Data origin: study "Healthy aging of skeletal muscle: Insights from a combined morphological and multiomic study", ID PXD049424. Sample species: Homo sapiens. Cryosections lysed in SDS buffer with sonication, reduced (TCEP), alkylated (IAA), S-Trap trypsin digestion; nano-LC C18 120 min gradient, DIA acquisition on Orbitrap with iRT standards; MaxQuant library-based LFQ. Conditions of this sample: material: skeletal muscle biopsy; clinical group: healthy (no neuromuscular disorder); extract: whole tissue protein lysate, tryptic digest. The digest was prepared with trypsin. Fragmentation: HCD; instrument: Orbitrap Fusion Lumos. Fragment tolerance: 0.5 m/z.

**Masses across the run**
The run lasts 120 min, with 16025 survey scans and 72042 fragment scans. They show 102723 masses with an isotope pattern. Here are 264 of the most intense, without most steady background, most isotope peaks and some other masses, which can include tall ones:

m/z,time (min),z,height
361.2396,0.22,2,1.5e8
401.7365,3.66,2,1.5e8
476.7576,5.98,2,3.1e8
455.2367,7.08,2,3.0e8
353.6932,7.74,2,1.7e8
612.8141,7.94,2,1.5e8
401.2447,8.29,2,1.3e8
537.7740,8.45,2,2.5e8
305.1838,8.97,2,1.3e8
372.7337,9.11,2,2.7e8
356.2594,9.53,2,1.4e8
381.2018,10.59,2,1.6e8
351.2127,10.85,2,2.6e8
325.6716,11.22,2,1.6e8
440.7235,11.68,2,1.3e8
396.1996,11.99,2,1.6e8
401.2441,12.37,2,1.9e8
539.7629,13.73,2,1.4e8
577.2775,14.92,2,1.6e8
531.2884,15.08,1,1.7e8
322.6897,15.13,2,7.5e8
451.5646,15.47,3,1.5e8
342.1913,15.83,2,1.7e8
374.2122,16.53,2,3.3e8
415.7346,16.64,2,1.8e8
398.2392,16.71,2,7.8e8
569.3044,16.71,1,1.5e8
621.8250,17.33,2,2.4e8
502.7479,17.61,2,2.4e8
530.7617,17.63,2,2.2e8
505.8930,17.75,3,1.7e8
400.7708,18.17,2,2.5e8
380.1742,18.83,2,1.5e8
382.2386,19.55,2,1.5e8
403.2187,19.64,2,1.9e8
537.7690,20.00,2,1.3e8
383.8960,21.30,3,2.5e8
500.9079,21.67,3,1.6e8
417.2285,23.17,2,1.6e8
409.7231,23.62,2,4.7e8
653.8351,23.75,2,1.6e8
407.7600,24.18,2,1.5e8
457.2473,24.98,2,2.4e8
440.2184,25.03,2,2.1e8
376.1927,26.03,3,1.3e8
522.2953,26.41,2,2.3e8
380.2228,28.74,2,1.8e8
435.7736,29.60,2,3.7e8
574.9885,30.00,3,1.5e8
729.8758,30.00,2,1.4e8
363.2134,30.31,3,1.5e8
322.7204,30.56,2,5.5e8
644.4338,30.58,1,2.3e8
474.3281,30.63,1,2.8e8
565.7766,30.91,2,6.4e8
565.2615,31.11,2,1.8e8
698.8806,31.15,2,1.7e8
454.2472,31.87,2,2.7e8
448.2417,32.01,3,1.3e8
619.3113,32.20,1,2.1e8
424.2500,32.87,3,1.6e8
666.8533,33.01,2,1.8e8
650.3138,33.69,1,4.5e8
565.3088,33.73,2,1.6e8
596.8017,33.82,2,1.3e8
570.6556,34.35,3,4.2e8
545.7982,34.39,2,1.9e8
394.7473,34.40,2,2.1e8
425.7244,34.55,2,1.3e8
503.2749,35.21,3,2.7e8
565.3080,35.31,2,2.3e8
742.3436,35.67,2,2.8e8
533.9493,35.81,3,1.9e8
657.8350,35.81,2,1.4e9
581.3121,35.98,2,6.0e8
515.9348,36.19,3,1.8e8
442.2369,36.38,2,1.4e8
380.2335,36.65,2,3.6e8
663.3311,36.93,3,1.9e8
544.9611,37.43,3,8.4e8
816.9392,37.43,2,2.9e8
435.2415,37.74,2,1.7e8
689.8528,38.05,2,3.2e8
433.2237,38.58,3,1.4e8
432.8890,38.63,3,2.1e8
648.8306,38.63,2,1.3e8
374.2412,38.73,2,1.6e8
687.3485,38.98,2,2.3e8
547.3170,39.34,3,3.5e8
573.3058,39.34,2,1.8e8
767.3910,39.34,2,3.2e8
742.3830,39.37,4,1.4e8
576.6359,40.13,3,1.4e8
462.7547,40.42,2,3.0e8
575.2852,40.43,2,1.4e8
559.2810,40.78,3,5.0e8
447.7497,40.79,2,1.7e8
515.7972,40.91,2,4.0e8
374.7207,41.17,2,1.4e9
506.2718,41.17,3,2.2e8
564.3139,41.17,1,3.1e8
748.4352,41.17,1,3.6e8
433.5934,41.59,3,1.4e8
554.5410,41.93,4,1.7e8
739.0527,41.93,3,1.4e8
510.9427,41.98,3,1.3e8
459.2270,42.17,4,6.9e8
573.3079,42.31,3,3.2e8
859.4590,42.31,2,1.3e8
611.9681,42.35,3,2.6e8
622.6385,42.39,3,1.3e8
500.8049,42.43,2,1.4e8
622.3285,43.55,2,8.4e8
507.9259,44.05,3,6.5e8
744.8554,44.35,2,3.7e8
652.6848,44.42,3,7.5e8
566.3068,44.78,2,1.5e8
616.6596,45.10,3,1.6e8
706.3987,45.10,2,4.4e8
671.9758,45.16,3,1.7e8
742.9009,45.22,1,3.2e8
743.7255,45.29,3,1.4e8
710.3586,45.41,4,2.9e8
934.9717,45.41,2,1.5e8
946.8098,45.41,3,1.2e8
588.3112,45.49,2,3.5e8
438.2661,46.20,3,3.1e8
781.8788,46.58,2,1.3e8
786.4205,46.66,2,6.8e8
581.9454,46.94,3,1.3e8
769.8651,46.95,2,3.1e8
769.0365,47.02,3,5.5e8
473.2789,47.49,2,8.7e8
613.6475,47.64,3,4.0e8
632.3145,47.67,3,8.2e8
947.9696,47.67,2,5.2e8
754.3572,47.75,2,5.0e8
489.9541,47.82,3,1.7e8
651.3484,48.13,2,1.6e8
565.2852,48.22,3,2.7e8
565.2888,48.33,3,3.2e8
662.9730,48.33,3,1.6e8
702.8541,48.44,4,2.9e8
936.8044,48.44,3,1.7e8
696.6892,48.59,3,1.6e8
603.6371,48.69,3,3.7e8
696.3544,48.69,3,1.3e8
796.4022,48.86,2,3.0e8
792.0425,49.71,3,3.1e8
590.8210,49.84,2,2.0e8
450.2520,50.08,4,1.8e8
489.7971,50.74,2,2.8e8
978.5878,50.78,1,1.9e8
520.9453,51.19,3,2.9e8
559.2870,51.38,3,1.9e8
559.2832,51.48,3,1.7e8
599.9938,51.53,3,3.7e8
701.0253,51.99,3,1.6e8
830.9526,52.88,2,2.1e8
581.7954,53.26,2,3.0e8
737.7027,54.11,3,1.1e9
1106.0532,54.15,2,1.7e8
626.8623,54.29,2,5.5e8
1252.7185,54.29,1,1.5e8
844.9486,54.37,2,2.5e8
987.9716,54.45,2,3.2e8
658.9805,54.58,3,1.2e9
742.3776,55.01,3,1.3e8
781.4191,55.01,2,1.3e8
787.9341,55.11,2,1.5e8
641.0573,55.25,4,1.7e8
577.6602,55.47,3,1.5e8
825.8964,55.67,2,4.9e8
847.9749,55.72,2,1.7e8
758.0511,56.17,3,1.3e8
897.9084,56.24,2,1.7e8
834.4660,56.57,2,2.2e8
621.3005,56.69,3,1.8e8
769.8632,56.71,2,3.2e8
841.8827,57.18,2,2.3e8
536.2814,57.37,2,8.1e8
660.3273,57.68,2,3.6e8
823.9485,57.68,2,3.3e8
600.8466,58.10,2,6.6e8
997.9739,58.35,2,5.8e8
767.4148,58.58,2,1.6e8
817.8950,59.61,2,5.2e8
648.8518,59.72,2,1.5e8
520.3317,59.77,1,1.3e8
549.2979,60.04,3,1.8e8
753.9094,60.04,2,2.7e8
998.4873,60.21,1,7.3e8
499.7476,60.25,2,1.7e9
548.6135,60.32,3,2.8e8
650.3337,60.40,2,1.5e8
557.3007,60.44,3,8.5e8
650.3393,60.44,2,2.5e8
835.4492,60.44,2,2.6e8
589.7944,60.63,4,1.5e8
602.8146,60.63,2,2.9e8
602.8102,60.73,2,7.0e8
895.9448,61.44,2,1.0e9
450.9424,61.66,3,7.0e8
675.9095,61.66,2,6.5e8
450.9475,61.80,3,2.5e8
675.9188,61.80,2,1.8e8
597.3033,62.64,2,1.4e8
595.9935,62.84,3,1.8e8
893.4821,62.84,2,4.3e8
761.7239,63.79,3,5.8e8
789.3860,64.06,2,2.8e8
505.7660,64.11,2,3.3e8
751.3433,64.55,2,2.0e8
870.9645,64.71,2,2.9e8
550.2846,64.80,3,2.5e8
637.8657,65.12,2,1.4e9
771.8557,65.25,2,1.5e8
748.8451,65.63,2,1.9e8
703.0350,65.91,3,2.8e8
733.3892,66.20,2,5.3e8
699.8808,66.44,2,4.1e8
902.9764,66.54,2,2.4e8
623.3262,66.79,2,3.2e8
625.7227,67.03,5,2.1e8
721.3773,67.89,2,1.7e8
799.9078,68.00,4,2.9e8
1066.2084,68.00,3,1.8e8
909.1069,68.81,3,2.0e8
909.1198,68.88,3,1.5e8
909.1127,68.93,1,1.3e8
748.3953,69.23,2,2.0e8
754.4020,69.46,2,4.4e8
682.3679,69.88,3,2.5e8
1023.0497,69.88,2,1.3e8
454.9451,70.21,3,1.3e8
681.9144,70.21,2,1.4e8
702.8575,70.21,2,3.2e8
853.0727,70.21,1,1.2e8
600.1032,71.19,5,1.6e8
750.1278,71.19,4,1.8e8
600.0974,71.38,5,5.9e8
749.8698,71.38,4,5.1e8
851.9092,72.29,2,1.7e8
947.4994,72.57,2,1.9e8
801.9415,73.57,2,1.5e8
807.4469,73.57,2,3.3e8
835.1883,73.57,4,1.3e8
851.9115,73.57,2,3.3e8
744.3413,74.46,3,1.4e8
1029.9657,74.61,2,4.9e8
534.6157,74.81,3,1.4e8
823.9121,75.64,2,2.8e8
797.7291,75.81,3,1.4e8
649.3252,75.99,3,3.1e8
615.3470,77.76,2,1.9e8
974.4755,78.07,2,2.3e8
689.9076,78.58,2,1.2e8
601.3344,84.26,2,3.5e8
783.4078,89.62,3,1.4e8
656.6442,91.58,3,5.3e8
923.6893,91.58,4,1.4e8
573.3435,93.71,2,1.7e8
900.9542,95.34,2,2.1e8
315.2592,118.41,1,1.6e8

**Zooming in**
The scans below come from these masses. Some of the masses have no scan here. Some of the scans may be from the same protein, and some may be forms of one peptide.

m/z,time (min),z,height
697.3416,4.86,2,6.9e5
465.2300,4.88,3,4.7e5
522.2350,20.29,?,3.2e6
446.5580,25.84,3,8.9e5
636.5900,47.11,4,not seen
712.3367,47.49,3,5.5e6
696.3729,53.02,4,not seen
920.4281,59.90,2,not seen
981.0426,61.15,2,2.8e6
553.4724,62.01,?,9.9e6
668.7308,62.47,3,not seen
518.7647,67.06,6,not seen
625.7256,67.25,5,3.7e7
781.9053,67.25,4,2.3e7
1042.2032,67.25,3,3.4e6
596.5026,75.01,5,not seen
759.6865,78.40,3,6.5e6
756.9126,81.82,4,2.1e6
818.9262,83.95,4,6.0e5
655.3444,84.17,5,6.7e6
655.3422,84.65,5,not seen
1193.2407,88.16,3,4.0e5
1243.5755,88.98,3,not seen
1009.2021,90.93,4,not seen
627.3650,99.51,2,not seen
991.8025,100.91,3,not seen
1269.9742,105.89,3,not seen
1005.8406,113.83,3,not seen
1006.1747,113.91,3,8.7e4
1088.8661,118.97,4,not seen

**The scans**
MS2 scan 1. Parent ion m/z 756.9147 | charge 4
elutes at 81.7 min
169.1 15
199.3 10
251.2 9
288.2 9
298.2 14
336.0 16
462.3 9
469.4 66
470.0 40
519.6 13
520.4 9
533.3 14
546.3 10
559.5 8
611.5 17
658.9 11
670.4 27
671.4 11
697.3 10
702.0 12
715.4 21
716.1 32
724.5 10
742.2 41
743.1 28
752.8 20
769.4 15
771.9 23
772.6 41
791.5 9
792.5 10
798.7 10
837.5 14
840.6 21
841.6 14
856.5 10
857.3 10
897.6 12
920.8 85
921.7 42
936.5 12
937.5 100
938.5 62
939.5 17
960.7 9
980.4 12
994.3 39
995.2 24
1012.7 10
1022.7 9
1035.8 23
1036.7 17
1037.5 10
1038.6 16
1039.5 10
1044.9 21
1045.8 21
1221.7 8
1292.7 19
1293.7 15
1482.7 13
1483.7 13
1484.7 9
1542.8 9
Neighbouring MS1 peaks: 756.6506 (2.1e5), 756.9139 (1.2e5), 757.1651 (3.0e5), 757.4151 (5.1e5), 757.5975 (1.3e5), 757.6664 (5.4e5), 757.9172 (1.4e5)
Ion assignments:
- 462.3: y4
- 533.3: y5
- 670.4: y6
- 336.0: y6++
- 769.4: y7
- 840.6: y8
- 937.5: y9
- 1038.6: y10
- 1482.7: y14
- 742.2: y14++
- 798.7: y15++
- 724.5: b6
- 837.5: b7
- 936.5: b8
- 1221.7: b11
- 1292.7: b12
- 715.4: b13++
- 1542.8: b14
- 771.9: b14++
- 856.5: b16++
- 920.8: b17++
- 994.3: b18++
- 1035.8: b19-H2O++
- 199.3: a2
- 519.6: b9++ or y10++
- 611.5: b11++ or b5
- 671.4: y6 13C
- 841.6: y8 13C
- 938.5: y9 13C
- 1039.5: y10 13C
- 1293.7: b12 13C
- 1483.7: y14 13C
First choice: LLSHC[Carbamidomethyl]LLVTLAAHLPAEFTPAVHASLDK
ID confidence: confident
Runners-up: none

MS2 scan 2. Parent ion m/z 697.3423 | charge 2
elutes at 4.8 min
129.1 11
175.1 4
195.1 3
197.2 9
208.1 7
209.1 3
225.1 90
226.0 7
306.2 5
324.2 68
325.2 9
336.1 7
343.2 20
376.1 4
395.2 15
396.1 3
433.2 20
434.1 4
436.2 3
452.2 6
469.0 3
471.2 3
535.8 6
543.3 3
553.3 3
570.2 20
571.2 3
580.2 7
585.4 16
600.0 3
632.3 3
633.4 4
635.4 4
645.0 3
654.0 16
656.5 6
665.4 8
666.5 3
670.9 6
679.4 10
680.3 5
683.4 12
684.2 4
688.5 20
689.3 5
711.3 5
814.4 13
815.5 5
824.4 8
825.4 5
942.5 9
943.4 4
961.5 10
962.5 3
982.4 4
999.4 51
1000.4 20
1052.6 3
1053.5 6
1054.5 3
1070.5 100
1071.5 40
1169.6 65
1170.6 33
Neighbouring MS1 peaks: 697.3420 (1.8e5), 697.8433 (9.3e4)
Ion assignments:
- 175.1: y1
- 376.1: y4
- 433.2: y5
- 570.2: y6
- 683.4: y7
- 814.4: y8
- 942.5: y9
- 999.4: y10
- 1070.5: y11
- 535.8: y11++
- 1169.6: y12
- 585.4: y12++
- 654.0: y13++
- 225.1: b2
- 324.2: b3
- 395.2: b4
- 452.2: b5
- 580.2: b6
- 711.3: b7
- 824.4: b8
- 961.5: b9
- 553.3: y6-NH3
- 665.4: y7-H2O
- 982.4: y10-NH3
- 1052.6: y11-H2O
- 1053.5: y11-NH3
- 306.2: b3-H2O
- 197.2: a2
- 688.5: p-H2O++
- 396.1: b4 13C
- 571.2: y6 13C
- 666.5: y7-H2O 13C
- 684.2: y7 13C
- 815.5: y8 13C
- 825.4: b8 13C
- 962.5: b9 13C
- 1054.5: y11-NH3 13C
- 1071.5: y11 13C
- 1170.6: y12 13C
First choice: SHVAGQMLHGGGSR
ID confidence: confident
Runners-up: none

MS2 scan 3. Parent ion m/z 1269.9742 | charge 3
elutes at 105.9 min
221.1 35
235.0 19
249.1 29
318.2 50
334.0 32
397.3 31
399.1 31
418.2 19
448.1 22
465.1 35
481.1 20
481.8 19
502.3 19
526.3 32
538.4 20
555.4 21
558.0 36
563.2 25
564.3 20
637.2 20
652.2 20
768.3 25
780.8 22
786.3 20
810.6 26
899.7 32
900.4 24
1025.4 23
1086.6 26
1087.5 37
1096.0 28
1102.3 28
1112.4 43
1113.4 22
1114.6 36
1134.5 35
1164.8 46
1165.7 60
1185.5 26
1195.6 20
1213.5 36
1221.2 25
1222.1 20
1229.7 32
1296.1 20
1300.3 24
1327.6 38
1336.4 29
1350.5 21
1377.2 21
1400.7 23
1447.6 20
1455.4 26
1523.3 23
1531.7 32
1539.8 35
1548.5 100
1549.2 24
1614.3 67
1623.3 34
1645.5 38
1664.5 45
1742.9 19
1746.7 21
Ion assignments: no ion series assigned
First choice: no reliable match

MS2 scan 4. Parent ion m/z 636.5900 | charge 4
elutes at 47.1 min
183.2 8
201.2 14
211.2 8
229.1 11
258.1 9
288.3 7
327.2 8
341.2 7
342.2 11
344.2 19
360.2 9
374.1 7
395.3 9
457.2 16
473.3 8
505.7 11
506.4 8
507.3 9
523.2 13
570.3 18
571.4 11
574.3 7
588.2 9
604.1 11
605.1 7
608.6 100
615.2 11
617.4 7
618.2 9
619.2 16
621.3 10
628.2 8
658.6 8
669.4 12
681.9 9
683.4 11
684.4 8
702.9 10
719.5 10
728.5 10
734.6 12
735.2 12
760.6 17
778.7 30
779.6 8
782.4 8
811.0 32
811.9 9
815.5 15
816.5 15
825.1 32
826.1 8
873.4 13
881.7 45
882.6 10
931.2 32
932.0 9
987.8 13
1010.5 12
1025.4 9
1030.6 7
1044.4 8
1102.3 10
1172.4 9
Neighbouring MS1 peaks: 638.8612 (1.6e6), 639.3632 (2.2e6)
Ion assignments:
- 617.4: y6
- 816.5: y8
- 873.4: y9
- 1010.5: y10
- 574.3: y11++
- 702.9: y13++
- 760.6: y14++
- 507.3: y14+++
- 825.1: y15++
- 881.7: y16++
- 588.2: y16+++
- 931.2: y17++
- 621.3: y17+++
- 987.8: y18++
- 1044.4: y19++
- 778.7: y21+++
- 811.0: y22+++
- 211.2: b2
- 342.2: b3
- 457.2: b4
- 570.3: b5
- 683.4: b6
- 782.4: b7
- 258.1: y2-NH3
- 183.2: a2
First choice: LPMDLLVLEDEKHHGAQSAALQK
ID confidence: confident
Runners-up: none

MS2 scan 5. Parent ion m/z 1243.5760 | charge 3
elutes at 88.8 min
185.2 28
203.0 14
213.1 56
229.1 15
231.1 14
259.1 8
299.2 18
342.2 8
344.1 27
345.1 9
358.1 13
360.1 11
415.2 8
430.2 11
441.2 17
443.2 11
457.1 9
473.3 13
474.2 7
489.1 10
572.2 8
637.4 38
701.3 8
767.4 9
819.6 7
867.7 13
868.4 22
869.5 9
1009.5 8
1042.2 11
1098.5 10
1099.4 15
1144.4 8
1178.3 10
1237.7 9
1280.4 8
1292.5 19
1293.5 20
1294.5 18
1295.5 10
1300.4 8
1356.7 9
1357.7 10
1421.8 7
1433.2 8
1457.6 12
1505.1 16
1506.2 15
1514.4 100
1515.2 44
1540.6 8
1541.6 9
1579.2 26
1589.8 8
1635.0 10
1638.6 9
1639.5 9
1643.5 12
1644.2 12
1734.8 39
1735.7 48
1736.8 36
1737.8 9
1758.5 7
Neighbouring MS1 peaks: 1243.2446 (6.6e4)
Ion assignments:
- 441.2: y3
- 637.4: y5
- 1280.4: y10
- 819.6: y13++
- 1734.8: y14
- 1300.4: y21++
- 1514.4: y25++
- 1579.2: y26++
- 1644.2: y27++
- 213.1: b2
- 344.1: b3
- 443.2: b4
- 701.3: b6
- 1293.5: b22++
- 1541.6: b13-NH3
- 185.2: a2
- 415.2: a4
- 868.4: y14++ or b8-NH3
- 1457.6: y24-NH3++ or y24-H2O++
- 1237.7: p-H2O+++
- 1735.7: y14 13C
First choice: VLMVEEPSMNLEWLYGCPPPYHTFEEPVYMK
ID confidence: confident
Runners-up: none

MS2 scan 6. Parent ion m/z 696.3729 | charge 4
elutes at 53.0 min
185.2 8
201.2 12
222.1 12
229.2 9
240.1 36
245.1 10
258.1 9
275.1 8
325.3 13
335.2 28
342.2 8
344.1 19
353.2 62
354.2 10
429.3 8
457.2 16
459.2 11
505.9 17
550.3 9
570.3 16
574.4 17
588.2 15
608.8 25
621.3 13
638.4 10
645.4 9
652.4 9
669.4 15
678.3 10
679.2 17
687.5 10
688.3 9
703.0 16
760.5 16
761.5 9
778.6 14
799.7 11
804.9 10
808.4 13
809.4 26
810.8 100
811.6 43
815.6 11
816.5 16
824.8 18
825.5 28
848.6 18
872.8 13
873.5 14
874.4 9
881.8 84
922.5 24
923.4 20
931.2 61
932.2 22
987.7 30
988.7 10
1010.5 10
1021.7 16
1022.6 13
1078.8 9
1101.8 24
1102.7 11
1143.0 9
Relative to scan 4, the neutral mass is about 239.13 Da heavier. Shared peaks include scan 4's y11++, y13++, y14++, y15++, y16++, y17++, y18++ and y22+++. Shifted by that mass: that scan's b5 to 809.4 (b7 here), b6 to 922.5 (b8 here), b7 to 1021.7 (b9 here).
Ion assignments:
- 275.1: y2
- 459.2: y4
- 816.5: y8
- 873.5: y9
- 1010.5: y10
- 505.9: y10++
- 574.4: y11++
- 638.4: y12++
- 703.0: y13++
- 760.5: y14++
- 824.8: y15++
- 881.8: y16++
- 931.2: y17++
- 987.7: y18++
- 1101.8: y20++
- 810.8: y22+++
- 240.1: b2
- 353.2: b3
- 809.4: b7
- 922.5: b8
- 1021.7: b9
- 258.1: y2-NH3
- 222.1: b2-H2O
- 335.2: b3-H2O
- 678.3: b6-H2O
- 325.3: a3
- 354.2: b3 13C
- 874.4: y9 13C
- 1022.6: b9 13C
First choice: [Gln->pyro-Glu]-QKLPMDLLVLEDEKHHGAQSAALQK
ID confidence: confident
Runners-up: none

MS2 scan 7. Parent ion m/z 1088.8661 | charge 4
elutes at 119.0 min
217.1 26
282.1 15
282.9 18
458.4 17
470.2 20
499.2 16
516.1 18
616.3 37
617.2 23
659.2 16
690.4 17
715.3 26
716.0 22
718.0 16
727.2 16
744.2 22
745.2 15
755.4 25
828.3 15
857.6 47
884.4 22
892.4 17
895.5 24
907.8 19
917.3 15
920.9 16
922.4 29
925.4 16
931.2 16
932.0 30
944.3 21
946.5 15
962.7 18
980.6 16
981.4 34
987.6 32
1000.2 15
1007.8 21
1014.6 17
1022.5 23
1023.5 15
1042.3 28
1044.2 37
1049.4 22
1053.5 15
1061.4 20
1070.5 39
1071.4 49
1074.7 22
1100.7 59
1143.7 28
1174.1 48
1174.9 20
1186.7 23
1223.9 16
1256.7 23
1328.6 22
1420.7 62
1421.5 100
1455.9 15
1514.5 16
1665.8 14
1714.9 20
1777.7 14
Ion assignments:
- 616.3: y5
- 715.3: y6
- 828.3: y7
- 1143.7: y10
- 1256.7: y11
- 857.6: y15++
- 931.2: y16++
- 987.6: y17++
- 1044.2: y18++
- 1100.7: y19++
- 1174.1: y20++
- 1223.9: y21++
- 1420.7: y25++
- 1665.8: y30++
- 217.1: b2
- 1022.5: b8
- 1023.5: b8 13C
First choice: SEFPIWMMFASALPALLVFILIFLESQITTLIVSKPER as its M+1 isotope
ID confidence: probable
Runners-up: none

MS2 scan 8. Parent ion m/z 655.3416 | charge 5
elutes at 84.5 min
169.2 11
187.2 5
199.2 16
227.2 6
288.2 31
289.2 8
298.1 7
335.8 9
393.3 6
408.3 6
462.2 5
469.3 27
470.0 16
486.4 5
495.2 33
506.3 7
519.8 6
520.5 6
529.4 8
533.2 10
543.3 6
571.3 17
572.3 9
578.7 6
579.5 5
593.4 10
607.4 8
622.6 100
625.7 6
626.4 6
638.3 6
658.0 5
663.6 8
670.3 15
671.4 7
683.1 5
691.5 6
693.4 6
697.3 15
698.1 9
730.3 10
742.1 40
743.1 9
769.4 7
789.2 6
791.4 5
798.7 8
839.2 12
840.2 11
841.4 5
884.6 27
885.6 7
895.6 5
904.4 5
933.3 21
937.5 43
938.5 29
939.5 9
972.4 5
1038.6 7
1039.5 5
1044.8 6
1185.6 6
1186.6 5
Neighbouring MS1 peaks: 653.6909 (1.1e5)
Compared with scan 1, this peptide measures about 248.04 Da heavier. Shared peaks include that scan's y5, y6, y6++, y7, y9, y10, y14++ and y15++. Shifted by that mass, divided by the ion's charge: scan 1's b6 to 972.4, b13++ to 839.2.
Ion assignments:
- 462.2: y4
- 533.2: y5
- 670.3: y6
- 335.8: y6++
- 769.4: y7
- 937.5: y9
- 469.3: y9++
- 1038.6: y10
- 519.8: y10++
- 1185.6: y11
- 693.4: y13++
- 742.1: y14++
- 495.2: y14+++
- 798.7: y15++
- 697.3: y20+++
- 730.3: y21+++
- 227.2: b2
- 972.4: b6
- 543.3: b7++
- 839.2: b13++
- 199.2: a2
- 671.4: y6 13C
- 938.5: y9 13C
- 1039.5: y10 13C
- 1186.6: y11 13C
First choice: LLSHC[Glutathione]LLVTLAAHLPAEFTPAVHASLDK
ID confidence: probable
Runners-up: none

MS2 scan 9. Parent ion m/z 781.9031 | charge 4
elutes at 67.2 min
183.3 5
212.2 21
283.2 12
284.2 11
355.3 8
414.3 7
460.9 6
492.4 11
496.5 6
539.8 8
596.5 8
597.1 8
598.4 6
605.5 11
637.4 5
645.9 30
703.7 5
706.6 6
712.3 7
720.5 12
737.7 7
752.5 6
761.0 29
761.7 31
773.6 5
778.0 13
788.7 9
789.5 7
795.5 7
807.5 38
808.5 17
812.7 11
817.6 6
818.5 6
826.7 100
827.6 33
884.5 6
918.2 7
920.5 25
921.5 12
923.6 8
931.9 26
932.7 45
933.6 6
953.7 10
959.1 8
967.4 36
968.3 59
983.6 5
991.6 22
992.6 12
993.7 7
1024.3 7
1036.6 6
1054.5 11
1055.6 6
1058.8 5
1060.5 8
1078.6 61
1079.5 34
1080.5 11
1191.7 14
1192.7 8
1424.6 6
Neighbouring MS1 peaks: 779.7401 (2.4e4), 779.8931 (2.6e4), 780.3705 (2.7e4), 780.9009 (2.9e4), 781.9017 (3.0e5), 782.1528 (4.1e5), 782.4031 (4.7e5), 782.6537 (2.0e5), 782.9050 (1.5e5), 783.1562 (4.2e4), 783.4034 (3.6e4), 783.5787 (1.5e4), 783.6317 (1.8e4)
Ion assignments:
- 284.2: y2
- 355.3: y3
- 605.5: y5
- 720.5: y6
- 807.5: y7
- 920.5: y8
- 460.9: y8++
- 991.6: y9
- 496.5: y9++
- 1078.6: y10
- 539.8: y10++
- 737.7: y14++
- 918.2: y17++
- 414.3: b4
- 598.4: b6
- 884.5: b9
- 983.6: b10
- 1054.5: b11
- 645.9: b13++
- 761.0: b15++
- 826.7: b16++
- 931.9: b18++
- 1024.3: b20++
- 1060.5: y10-H2O
- 795.5: b8-H2O
- 1036.6: b11-H2O
- 492.4: b10++ or y4
- 596.5: b12++ or y11++
- 967.4: y18++ or b19++
- 1191.7: y11 or b12
- 808.5: y7 13C
- 921.5: y8 13C
- 992.6: y9 13C
- 1055.6: b11 13C
- 1079.5: y10 13C
First choice: KVADALTNAVAHVDDMPNALSALSDLHAHK
ID confidence: confident
Runners-up: none

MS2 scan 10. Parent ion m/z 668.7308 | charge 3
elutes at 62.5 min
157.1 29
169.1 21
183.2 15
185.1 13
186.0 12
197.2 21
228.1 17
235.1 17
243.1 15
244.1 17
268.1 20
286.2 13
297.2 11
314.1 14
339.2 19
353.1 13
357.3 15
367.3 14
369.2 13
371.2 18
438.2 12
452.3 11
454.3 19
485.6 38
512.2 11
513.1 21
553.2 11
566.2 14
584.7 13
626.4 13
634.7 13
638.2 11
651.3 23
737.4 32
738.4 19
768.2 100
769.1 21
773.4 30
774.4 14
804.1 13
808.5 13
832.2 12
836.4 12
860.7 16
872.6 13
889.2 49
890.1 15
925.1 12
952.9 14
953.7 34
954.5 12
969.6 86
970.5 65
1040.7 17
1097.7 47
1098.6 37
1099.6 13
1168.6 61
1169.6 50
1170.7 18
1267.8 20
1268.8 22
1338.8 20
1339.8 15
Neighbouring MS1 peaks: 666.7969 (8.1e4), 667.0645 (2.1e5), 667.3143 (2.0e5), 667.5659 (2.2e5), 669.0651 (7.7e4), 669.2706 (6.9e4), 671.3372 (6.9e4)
Ion assignments:
- 357.3: y3
- 626.4: y5
- 773.4: y6
- 872.6: y7
- 969.6: y8
- 485.6: y8++
- 1040.7: y9
- 1097.7: y10
- 1168.6: y11
- 584.7: y11++
- 1267.8: y12
- 634.7: y12++
- 1338.8: y13
- 768.2: y15++
- 832.2: y17++
- 860.7: y18++
- 889.2: y19++
- 157.1: b2
- 228.1: b3
- 737.4: b10
- 836.4: b11
- 454.3: b12++
- 243.1: y2-NH3
- 339.2: y3-H2O
- 452.3: b7-H2O
- 371.2: a6
- 314.1: a5 or y5++
- 738.4: b10 13C
- 774.4: y6 13C
- 970.5: y8 13C
- 1098.6: y10 13C
- 1169.6: y11 13C
- 1339.8: y13 13C
First choice: VGAGGGAPVAVAGAPVFLRPLK
ID confidence: confident
Runners-up: none

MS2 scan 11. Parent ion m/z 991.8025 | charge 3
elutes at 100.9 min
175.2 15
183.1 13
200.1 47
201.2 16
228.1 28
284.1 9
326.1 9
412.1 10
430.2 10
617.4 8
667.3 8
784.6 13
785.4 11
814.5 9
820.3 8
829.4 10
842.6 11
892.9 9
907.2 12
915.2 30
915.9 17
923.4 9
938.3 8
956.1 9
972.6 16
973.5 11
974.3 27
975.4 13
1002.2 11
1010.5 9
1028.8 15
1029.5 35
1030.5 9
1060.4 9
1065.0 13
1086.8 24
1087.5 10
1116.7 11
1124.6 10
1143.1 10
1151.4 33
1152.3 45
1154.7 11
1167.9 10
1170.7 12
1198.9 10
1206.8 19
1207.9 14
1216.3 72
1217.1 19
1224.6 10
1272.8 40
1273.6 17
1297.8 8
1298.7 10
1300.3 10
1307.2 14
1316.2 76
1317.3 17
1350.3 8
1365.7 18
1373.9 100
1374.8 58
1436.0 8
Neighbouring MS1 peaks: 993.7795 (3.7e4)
Ion assignments:
- 175.2: y1
- 1170.7: y10
- 1298.7: y11
- 915.2: y15++
- 1087.5: y18++
- 1151.4: y19++
- 1216.3: y20++
- 1272.8: y21++
- 1316.2: y22++
- 1373.9: y23++
- 228.1: b2
- 430.2: b4
- 326.1: b3-NH3
- 412.1: b4-H2O
- 829.4: b14-H2O++
- 200.1: a2
- 1029.5: b9 or y17++
First choice: NLDSLEEDLDFLRDQFTTTEVN[Deamidated]MAR
ID confidence: unlikely
Runners-up: NLDSLEEDLDFLRDQ[Deamidated]FTTTEVNMAR, unlikely
The site of the modification is ambiguous.

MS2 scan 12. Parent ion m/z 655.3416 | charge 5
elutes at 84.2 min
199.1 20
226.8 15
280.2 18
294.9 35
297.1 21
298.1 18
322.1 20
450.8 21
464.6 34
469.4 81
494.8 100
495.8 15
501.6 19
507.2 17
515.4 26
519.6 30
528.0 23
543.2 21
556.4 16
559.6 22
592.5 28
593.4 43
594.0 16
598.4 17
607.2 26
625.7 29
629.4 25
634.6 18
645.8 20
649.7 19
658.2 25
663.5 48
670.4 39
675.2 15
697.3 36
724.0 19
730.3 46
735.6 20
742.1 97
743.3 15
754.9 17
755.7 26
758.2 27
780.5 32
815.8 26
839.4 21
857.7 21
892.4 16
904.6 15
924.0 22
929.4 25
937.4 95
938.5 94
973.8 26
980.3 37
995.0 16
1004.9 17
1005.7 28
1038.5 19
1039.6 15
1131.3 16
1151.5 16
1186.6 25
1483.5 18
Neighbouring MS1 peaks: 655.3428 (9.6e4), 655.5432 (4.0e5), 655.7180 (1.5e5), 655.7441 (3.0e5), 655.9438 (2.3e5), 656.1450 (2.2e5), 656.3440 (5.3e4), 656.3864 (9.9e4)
Same precursor as scan 8 and at about the same time. Recurring here: that scan's b13++, y6, y9, y9++, y10, y14++, y20+++ and y21+++.
Ion assignments:
- 670.4: y6
- 937.4: y9
- 469.4: y9++
- 1038.5: y10
- 742.1: y14++
- 663.5: y19+++
- 697.3: y20+++
- 730.3: y21+++
- 1151.5: y22++
- 543.2: b7++
- 735.6: b11++
- 839.4: b13++
- 980.3: b16++
- 1004.9: b26+++
- 199.1: a2
- 1039.6: y10 13C
First choice: LLSHC[Glutathione]LLVTLAAHLPAEFTPAVHASLDK
ID confidence: likely
Runners-up: none

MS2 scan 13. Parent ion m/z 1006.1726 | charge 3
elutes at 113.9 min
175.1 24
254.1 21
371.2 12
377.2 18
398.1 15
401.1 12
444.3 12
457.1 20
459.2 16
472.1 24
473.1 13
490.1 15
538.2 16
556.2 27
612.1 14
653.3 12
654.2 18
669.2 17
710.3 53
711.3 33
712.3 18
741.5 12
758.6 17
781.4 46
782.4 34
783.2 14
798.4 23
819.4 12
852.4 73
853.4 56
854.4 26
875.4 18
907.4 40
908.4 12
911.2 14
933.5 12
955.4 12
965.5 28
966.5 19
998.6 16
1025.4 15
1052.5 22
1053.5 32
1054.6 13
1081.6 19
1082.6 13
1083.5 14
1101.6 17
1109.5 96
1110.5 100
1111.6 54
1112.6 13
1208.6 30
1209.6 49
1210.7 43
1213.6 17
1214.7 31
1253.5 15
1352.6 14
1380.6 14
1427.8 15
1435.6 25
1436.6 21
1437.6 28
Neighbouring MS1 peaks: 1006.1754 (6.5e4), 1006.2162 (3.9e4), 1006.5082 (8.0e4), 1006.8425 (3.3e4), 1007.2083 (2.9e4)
Ion assignments:
- 175.1: y1
- 377.2: y3
- 490.1: y4
- 653.3: y5
- 710.3: y6
- 781.4: y7
- 852.4: y8
- 965.5: y9
- 1052.5: y10
- 1109.5: y11
- 1208.6: y12
- 1435.6: y15
- 457.1: b5
- 556.2: b6
- 1081.6: b11
- 1352.6: b14
- 741.5: b15++
- 819.4: b17++
- 472.1: y4-H2O
- 538.2: b6-H2O
- 1053.5: a11
- 966.5: y9 13C
- 1436.6: y15 13C
First choice: GQSALVGSSYMSALEVGGLVGSIAAGYLSDR as its M+1 isotope
ID confidence: probable
Runners-up: none

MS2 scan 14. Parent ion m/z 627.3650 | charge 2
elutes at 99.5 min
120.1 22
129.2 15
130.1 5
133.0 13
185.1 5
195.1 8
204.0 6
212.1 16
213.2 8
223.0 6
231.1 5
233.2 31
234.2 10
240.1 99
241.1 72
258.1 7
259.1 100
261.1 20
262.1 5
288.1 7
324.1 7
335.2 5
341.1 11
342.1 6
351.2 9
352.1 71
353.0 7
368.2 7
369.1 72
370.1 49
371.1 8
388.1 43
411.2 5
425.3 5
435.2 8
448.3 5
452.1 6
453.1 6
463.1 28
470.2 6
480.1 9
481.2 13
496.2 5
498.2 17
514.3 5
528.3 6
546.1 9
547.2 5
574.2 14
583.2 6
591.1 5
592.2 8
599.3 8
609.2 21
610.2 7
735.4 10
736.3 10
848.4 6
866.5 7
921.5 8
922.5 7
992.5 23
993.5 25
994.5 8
Ion assignments: no ion series assigned
First choice: not identified

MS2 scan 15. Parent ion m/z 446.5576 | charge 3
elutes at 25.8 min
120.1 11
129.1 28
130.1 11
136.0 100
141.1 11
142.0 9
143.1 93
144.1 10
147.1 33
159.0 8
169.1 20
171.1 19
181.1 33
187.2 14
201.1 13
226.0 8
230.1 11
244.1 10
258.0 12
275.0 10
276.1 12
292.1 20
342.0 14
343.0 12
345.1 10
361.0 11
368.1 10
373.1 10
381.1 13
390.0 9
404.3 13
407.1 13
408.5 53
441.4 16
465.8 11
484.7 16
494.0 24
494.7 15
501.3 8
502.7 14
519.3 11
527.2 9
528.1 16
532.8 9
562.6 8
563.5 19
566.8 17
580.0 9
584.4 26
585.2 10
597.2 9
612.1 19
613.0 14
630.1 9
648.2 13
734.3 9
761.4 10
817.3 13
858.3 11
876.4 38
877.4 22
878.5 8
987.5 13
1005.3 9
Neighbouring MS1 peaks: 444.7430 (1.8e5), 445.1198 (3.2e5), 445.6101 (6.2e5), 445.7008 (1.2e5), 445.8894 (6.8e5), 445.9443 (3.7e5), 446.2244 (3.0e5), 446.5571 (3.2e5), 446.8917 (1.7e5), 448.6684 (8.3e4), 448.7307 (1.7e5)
Ion assignments:
- 147.1: y1
- 276.1: y2
- 404.3: y3
- 519.3: y4
- 648.2: y5
- 761.4: y6
- 381.1: y6++
- 876.4: y7
- 502.7: y8++
- 584.4: y9++
- 171.1: b2
- 129.1: y1-H2O
- 143.1: a2
- 136.0: imm Y
- 877.4: y7 13C
First choice: GLYQDLEDKEK
ID confidence: confident
Runners-up: none

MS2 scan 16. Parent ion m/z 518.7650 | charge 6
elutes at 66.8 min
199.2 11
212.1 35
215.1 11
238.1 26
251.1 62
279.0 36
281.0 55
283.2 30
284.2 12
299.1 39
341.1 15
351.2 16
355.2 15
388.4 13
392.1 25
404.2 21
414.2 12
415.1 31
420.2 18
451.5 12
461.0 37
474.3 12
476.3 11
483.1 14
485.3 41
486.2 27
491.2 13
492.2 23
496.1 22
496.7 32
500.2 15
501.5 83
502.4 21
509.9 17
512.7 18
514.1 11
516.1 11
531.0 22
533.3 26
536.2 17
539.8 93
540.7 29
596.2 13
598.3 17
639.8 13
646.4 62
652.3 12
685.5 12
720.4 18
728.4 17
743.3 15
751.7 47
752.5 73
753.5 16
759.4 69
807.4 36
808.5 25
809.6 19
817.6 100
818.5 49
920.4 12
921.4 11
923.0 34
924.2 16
Ion assignments: no ion series assigned
First choice: unidentified

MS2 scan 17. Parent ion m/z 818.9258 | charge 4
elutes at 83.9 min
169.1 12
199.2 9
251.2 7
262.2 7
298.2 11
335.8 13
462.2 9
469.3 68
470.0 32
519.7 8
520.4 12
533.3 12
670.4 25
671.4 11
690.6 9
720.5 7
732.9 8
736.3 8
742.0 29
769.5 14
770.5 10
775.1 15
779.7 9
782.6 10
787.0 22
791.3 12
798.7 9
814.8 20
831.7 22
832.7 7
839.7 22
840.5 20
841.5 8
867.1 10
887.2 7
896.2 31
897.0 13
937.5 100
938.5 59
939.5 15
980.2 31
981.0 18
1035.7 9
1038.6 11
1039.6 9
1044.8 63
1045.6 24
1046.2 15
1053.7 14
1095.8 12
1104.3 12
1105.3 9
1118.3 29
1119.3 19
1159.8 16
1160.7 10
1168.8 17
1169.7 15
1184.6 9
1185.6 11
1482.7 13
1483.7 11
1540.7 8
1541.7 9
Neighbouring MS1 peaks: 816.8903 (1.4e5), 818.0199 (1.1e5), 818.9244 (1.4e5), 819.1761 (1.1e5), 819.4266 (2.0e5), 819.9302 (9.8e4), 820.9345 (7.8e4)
Same neutral mass as scan 8, in a different charge state. The peaks in common include that scan's y7, y9, y9++, y10, y10++, y11, y14++ and y15++.
Ion assignments:
- 262.2: y2
- 462.2: y4
- 533.3: y5
- 670.4: y6
- 335.8: y6++
- 769.5: y7
- 937.5: y9
- 469.3: y9++
- 1038.6: y10
- 519.7: y10++
- 1185.6: y11
- 1482.7: y14
- 742.0: y14++
- 798.7: y15++
- 867.1: y16++
- 1184.6: b8
- 1540.7: b12
- 839.7: b13++
- 896.2: b14++
- 980.2: b16++
- 1044.8: b17++
- 1118.3: b18++
- 1168.8: b19++
- 779.7: b19+++
- 732.9: y14-H2O++
- 887.2: b14-H2O++
- 1035.7: b17-H2O++
- 1159.8: b19-H2O++
- 199.2: a2
- 814.8: p-H2O++++
- 671.4: y6 13C
- 938.5: y9 13C
- 1039.6: y10 13C
- 1483.7: y14 13C
- 1541.7: b12 13C
First choice: LLSHC[Glutathione]LLVTLAAHLPAEFTPAVHASLDK
ID confidence: likely
Runners-up: none

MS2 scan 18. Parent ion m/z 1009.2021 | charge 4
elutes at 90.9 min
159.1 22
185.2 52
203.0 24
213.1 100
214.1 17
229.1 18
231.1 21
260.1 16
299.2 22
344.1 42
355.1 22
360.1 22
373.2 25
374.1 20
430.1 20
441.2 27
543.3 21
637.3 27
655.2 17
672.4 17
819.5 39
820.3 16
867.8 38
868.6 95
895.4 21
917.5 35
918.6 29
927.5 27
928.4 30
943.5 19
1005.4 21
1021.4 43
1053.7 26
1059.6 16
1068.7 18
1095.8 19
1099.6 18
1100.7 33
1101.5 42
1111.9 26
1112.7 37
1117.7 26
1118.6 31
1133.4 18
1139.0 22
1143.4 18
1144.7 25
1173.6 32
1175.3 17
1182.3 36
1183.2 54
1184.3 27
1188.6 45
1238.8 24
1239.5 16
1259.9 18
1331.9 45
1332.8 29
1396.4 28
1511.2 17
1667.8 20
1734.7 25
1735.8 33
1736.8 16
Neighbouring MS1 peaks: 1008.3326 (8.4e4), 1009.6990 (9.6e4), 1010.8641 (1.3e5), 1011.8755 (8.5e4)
Ion assignments:
- 441.2: y3
- 637.3: y5
- 895.4: y7
- 1143.4: y9
- 819.5: y13++
- 1734.7: y14
- 867.8: y14++
- 1100.7: y16++
- 1182.3: y17++
- 1331.9: y19++
- 1396.4: y20++
- 1111.9: y25+++
- 213.1: b2
- 344.1: b3
- 260.1: y2-H2O
- 185.2: a2
- 1238.8: y18++ or b19-H2O++
- 159.1: imm W
- 1735.8: y14 13C
First choice: VLMVEEPSMNLEWLYGC[Glutathione]PPPYHTFEEPVYMK
ID confidence: possible
Runners-up: none

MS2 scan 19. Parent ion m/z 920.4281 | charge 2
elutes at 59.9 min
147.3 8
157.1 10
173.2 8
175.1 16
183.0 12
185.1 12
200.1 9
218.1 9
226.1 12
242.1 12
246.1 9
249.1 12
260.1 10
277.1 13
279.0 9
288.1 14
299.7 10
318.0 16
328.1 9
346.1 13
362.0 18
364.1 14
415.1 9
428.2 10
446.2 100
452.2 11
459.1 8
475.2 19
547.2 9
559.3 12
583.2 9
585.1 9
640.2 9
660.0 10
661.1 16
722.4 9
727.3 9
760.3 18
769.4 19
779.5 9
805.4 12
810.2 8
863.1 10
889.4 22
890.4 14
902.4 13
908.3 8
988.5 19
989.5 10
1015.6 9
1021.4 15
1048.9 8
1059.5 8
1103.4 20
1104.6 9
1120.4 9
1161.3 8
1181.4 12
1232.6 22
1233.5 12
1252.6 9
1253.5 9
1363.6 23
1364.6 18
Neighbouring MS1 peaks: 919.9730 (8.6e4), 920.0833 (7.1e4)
Ion assignments:
- 175.1: y1
- 246.1: y2
- 760.3: y8
- 889.4: y9
- 988.5: y10
- 1103.4: y11
- 1232.6: y12
- 1363.6: y13
- 277.1: b2
- 364.1: b3
- 157.1: y1-H2O
- 346.1: b3-H2O
- 249.1: a2
- 459.1: b4-H2O or y4-NH3
- 890.4: y9 13C
- 989.5: y10 13C
- 1104.6: y11 13C
- 1233.5: y12 13C
First choice: FESIMEDVEVGAGETAR
ID confidence: confident
Runners-up: none

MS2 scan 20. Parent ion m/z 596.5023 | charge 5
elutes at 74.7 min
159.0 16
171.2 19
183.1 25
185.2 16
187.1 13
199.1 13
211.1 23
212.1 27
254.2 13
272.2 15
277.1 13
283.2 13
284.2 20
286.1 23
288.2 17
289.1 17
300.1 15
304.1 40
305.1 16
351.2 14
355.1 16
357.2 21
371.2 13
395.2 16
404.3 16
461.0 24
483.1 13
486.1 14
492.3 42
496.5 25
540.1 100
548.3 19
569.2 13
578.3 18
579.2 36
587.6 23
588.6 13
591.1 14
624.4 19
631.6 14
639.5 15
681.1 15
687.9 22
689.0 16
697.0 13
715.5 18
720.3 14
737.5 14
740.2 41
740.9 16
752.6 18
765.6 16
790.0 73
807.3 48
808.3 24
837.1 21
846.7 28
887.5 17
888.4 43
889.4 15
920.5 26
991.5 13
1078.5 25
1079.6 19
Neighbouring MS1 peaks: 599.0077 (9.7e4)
Ion assignments:
- 284.2: y2
- 355.1: y3
- 492.3: y4
- 720.3: y6
- 807.3: y7
- 404.3: y7++
- 920.5: y8
- 461.0: y8++
- 991.5: y9
- 496.5: y9++
- 1078.5: y10
- 540.1: y10++
- 737.5: y14++
- 171.2: b2
- 286.1: b3
- 357.2: b4
- 687.9: b14++
- 639.5: b13++ or y18+++
- 808.3: y7 13C
- 1079.6: y10 13C
First choice: VADALTNAVAHVDD[Dehydrated]MPNALSALSDLHAHK
ID confidence: possible
Runners-up: VADALTNAVAHVD[Dehydrated]DMPNALSALSDLHAHK, unlikely; VADALT[Dehydrated]NAVAHVDDMPNALSALSDLHAHK, unlikely
The site of the modification is ambiguous.

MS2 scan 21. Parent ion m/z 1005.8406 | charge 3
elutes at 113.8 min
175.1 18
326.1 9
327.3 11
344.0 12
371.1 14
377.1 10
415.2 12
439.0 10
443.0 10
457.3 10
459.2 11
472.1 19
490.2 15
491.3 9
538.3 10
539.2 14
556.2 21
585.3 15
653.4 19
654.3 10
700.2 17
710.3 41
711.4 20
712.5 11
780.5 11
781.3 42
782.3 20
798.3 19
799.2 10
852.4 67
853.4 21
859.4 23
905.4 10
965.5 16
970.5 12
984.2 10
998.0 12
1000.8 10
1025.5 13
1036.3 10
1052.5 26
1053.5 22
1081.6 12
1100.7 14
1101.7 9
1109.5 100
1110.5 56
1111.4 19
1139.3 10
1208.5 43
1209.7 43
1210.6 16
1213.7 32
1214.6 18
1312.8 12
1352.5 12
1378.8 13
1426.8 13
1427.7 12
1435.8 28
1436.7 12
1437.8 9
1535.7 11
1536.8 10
Ion assignments:
- 175.1: y1
- 377.1: y3
- 490.2: y4
- 653.4: y5
- 327.3: y5++
- 710.3: y6
- 781.3: y7
- 852.4: y8
- 965.5: y9
- 1052.5: y10
- 1109.5: y11
- 1208.5: y12
- 1378.8: y14
- 1435.8: y15
- 344.0: b4
- 457.3: b5
- 556.2: b6
- 700.2: b8
- 1081.6: b11
- 1352.5: b14
- 326.1: b4-H2O
- 538.3: b6-H2O
- 539.2: b6-NH3
- 654.3: y5 13C
- 711.4: y6 13C
- 782.3: y7 13C
- 853.4: y8 13C
- 1110.5: y11 13C
- 1436.7: y15 13C
First choice: GQSALVGSSYMSALEVGGLVGSIAAGYLSDR
ID confidence: confident
Runners-up: none

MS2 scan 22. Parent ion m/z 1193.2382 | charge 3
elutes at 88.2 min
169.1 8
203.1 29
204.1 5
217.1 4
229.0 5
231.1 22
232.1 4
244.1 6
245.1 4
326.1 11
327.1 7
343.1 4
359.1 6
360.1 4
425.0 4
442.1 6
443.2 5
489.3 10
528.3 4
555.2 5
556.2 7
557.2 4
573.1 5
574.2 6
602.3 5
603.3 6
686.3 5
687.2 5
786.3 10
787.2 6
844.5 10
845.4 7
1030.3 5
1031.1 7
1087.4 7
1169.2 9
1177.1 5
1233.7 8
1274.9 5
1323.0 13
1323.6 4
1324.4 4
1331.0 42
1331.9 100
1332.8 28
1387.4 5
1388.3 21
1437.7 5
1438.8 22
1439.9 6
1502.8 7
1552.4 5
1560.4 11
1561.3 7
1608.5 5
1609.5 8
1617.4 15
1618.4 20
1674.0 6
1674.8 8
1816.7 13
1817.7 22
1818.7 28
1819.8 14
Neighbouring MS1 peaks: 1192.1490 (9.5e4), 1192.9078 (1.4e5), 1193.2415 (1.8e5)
Ion assignments:
- 1818.7: y15
- 1031.1: y18++
- 1169.2: y20++
- 1233.7: y21++
- 1331.9: y23++
- 1388.3: y24++
- 1438.8: y25++
- 1560.4: y27++
- 1674.8: y29++
- 231.1: b2
- 573.1: b5
- 326.1: b3-H2O
- 555.2: b5-H2O
- 556.2: b5-NH3
- 786.3: b7-NH3
- 203.1: a2
- 1323.0: y23-H2O++ or y23-NH3++
- 787.2: b7-NH3 13C
- 1819.8: y15 13C
First choice: VMIDNETLPVEYLGGKPLCMNQYYQILSSCR
ID confidence: probable
Runners-up: none

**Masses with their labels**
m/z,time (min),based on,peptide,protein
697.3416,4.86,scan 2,SHVAGQMLHGGGSR,CRAT
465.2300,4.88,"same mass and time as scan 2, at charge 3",SHVAGQMLHGGGSR,CRAT
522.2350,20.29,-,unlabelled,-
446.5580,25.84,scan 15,GLYQDLEDKEK,ADPRHL1
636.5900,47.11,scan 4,LPMDLLVLEDEKHHGAQSAALQK,ANKRD2
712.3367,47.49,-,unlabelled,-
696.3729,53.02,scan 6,[Gln->pyro-Glu]-QKLPMDLLVLEDEKHHGAQSAALQK,ANKRD2
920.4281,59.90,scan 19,FESIMEDVEVGAGETAR,SPEG
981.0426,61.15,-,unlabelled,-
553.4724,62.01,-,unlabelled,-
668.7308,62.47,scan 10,VGAGGGAPVAVAGAPVFLRPLK,SPEG
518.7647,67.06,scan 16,unlabelled,-
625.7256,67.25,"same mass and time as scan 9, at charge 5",KVADALTNAVAHVDDMPNALSALSDLHAHK,HBA1 (or a close relative)
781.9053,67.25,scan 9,KVADALTNAVAHVDDMPNALSALSDLHAHK,HBA1 (or a close relative)
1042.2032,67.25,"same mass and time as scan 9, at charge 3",KVADALTNAVAHVDDMPNALSALSDLHAHK,HBA1 (or a close relative)
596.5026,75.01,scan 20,VADALTNAVAHVDD[Dehydrated]MPNALSALSDLHAHK (site uncertain),HBA1 (or a close relative)
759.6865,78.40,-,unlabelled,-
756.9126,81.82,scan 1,LLSHC[Carbamidomethyl]LLVTLAAHLPAEFTPAVHASLDK,HBA1 (or a close relative)
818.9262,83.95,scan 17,LLSHC[Glutathione]LLVTLAAHLPAEFTPAVHASLDK (uncertain),"HBA1 (or a close relative), if the peptide is right"
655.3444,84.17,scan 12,LLSHC[Glutathione]LLVTLAAHLPAEFTPAVHASLDK (uncertain),"HBA1 (or a close relative), if the peptide is right"
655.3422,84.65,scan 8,LLSHC[Glutathione]LLVTLAAHLPAEFTPAVHASLDK,HBA1 (or a close relative)
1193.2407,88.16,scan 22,VMIDNETLPVEYLGGKPLCMNQYYQILSSCR,CRAT
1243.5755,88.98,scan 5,VLMVEEPSMNLEWLYGCPPPYHTFEEPVYMK,MT-CO1
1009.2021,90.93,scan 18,VLMVEEPSMNLEWLYGC[Glutathione]PPPYHTFEEPVYMK (only a guess),"MT-CO1, if the peptide is right"
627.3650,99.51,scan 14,unlabelled,-
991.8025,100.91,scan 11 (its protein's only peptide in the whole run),NLDSLEEDLDFLRDQFTTTEVN[Deamidated]MAR (only a guess),"VBP1, if the peptide is right (rests on one peptide)"
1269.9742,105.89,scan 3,unlabelled,-
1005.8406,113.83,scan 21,GQSALVGSSYMSALEVGGLVGSIAAGYLSDR,SLC37A4
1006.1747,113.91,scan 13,GQSALVGSSYMSALEVGGLVGSIAAGYLSDR as its M+1 isotope,SLC37A4
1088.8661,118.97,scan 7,SEFPIWMMFASALPALLVFILIFLESQITTLIVSKPER as its M+1 isotope,SLC4A1

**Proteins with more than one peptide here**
- Scans 1, 8, 9 and 20: 3 peptides of Hemoglobin subunit alpha (HBA1, P69905). These scans cover residues 62-91 and 101-128 of its 142 residues. Scans 12 and 17 may belong here too.
- Scans 2 and 22: 2 peptides of Carnitine O-acetyltransferase (CRAT, P43155). These scans cover residues 151-181 and 302-315 of its 626 residues.
- Scans 4 and 6: 2 peptides of Ankyrin repeat domain-containing protein 2 (ANKRD2, Q9GZV1). These scans cover residues 64-88 of its 360 residues.
- Scans 10 and 19: 2 peptides of Striated muscle preferentially expressed protein kinase (SPEG, Q15772). These scans cover residues 29-50 and 1487-1503 of its 3267 residues.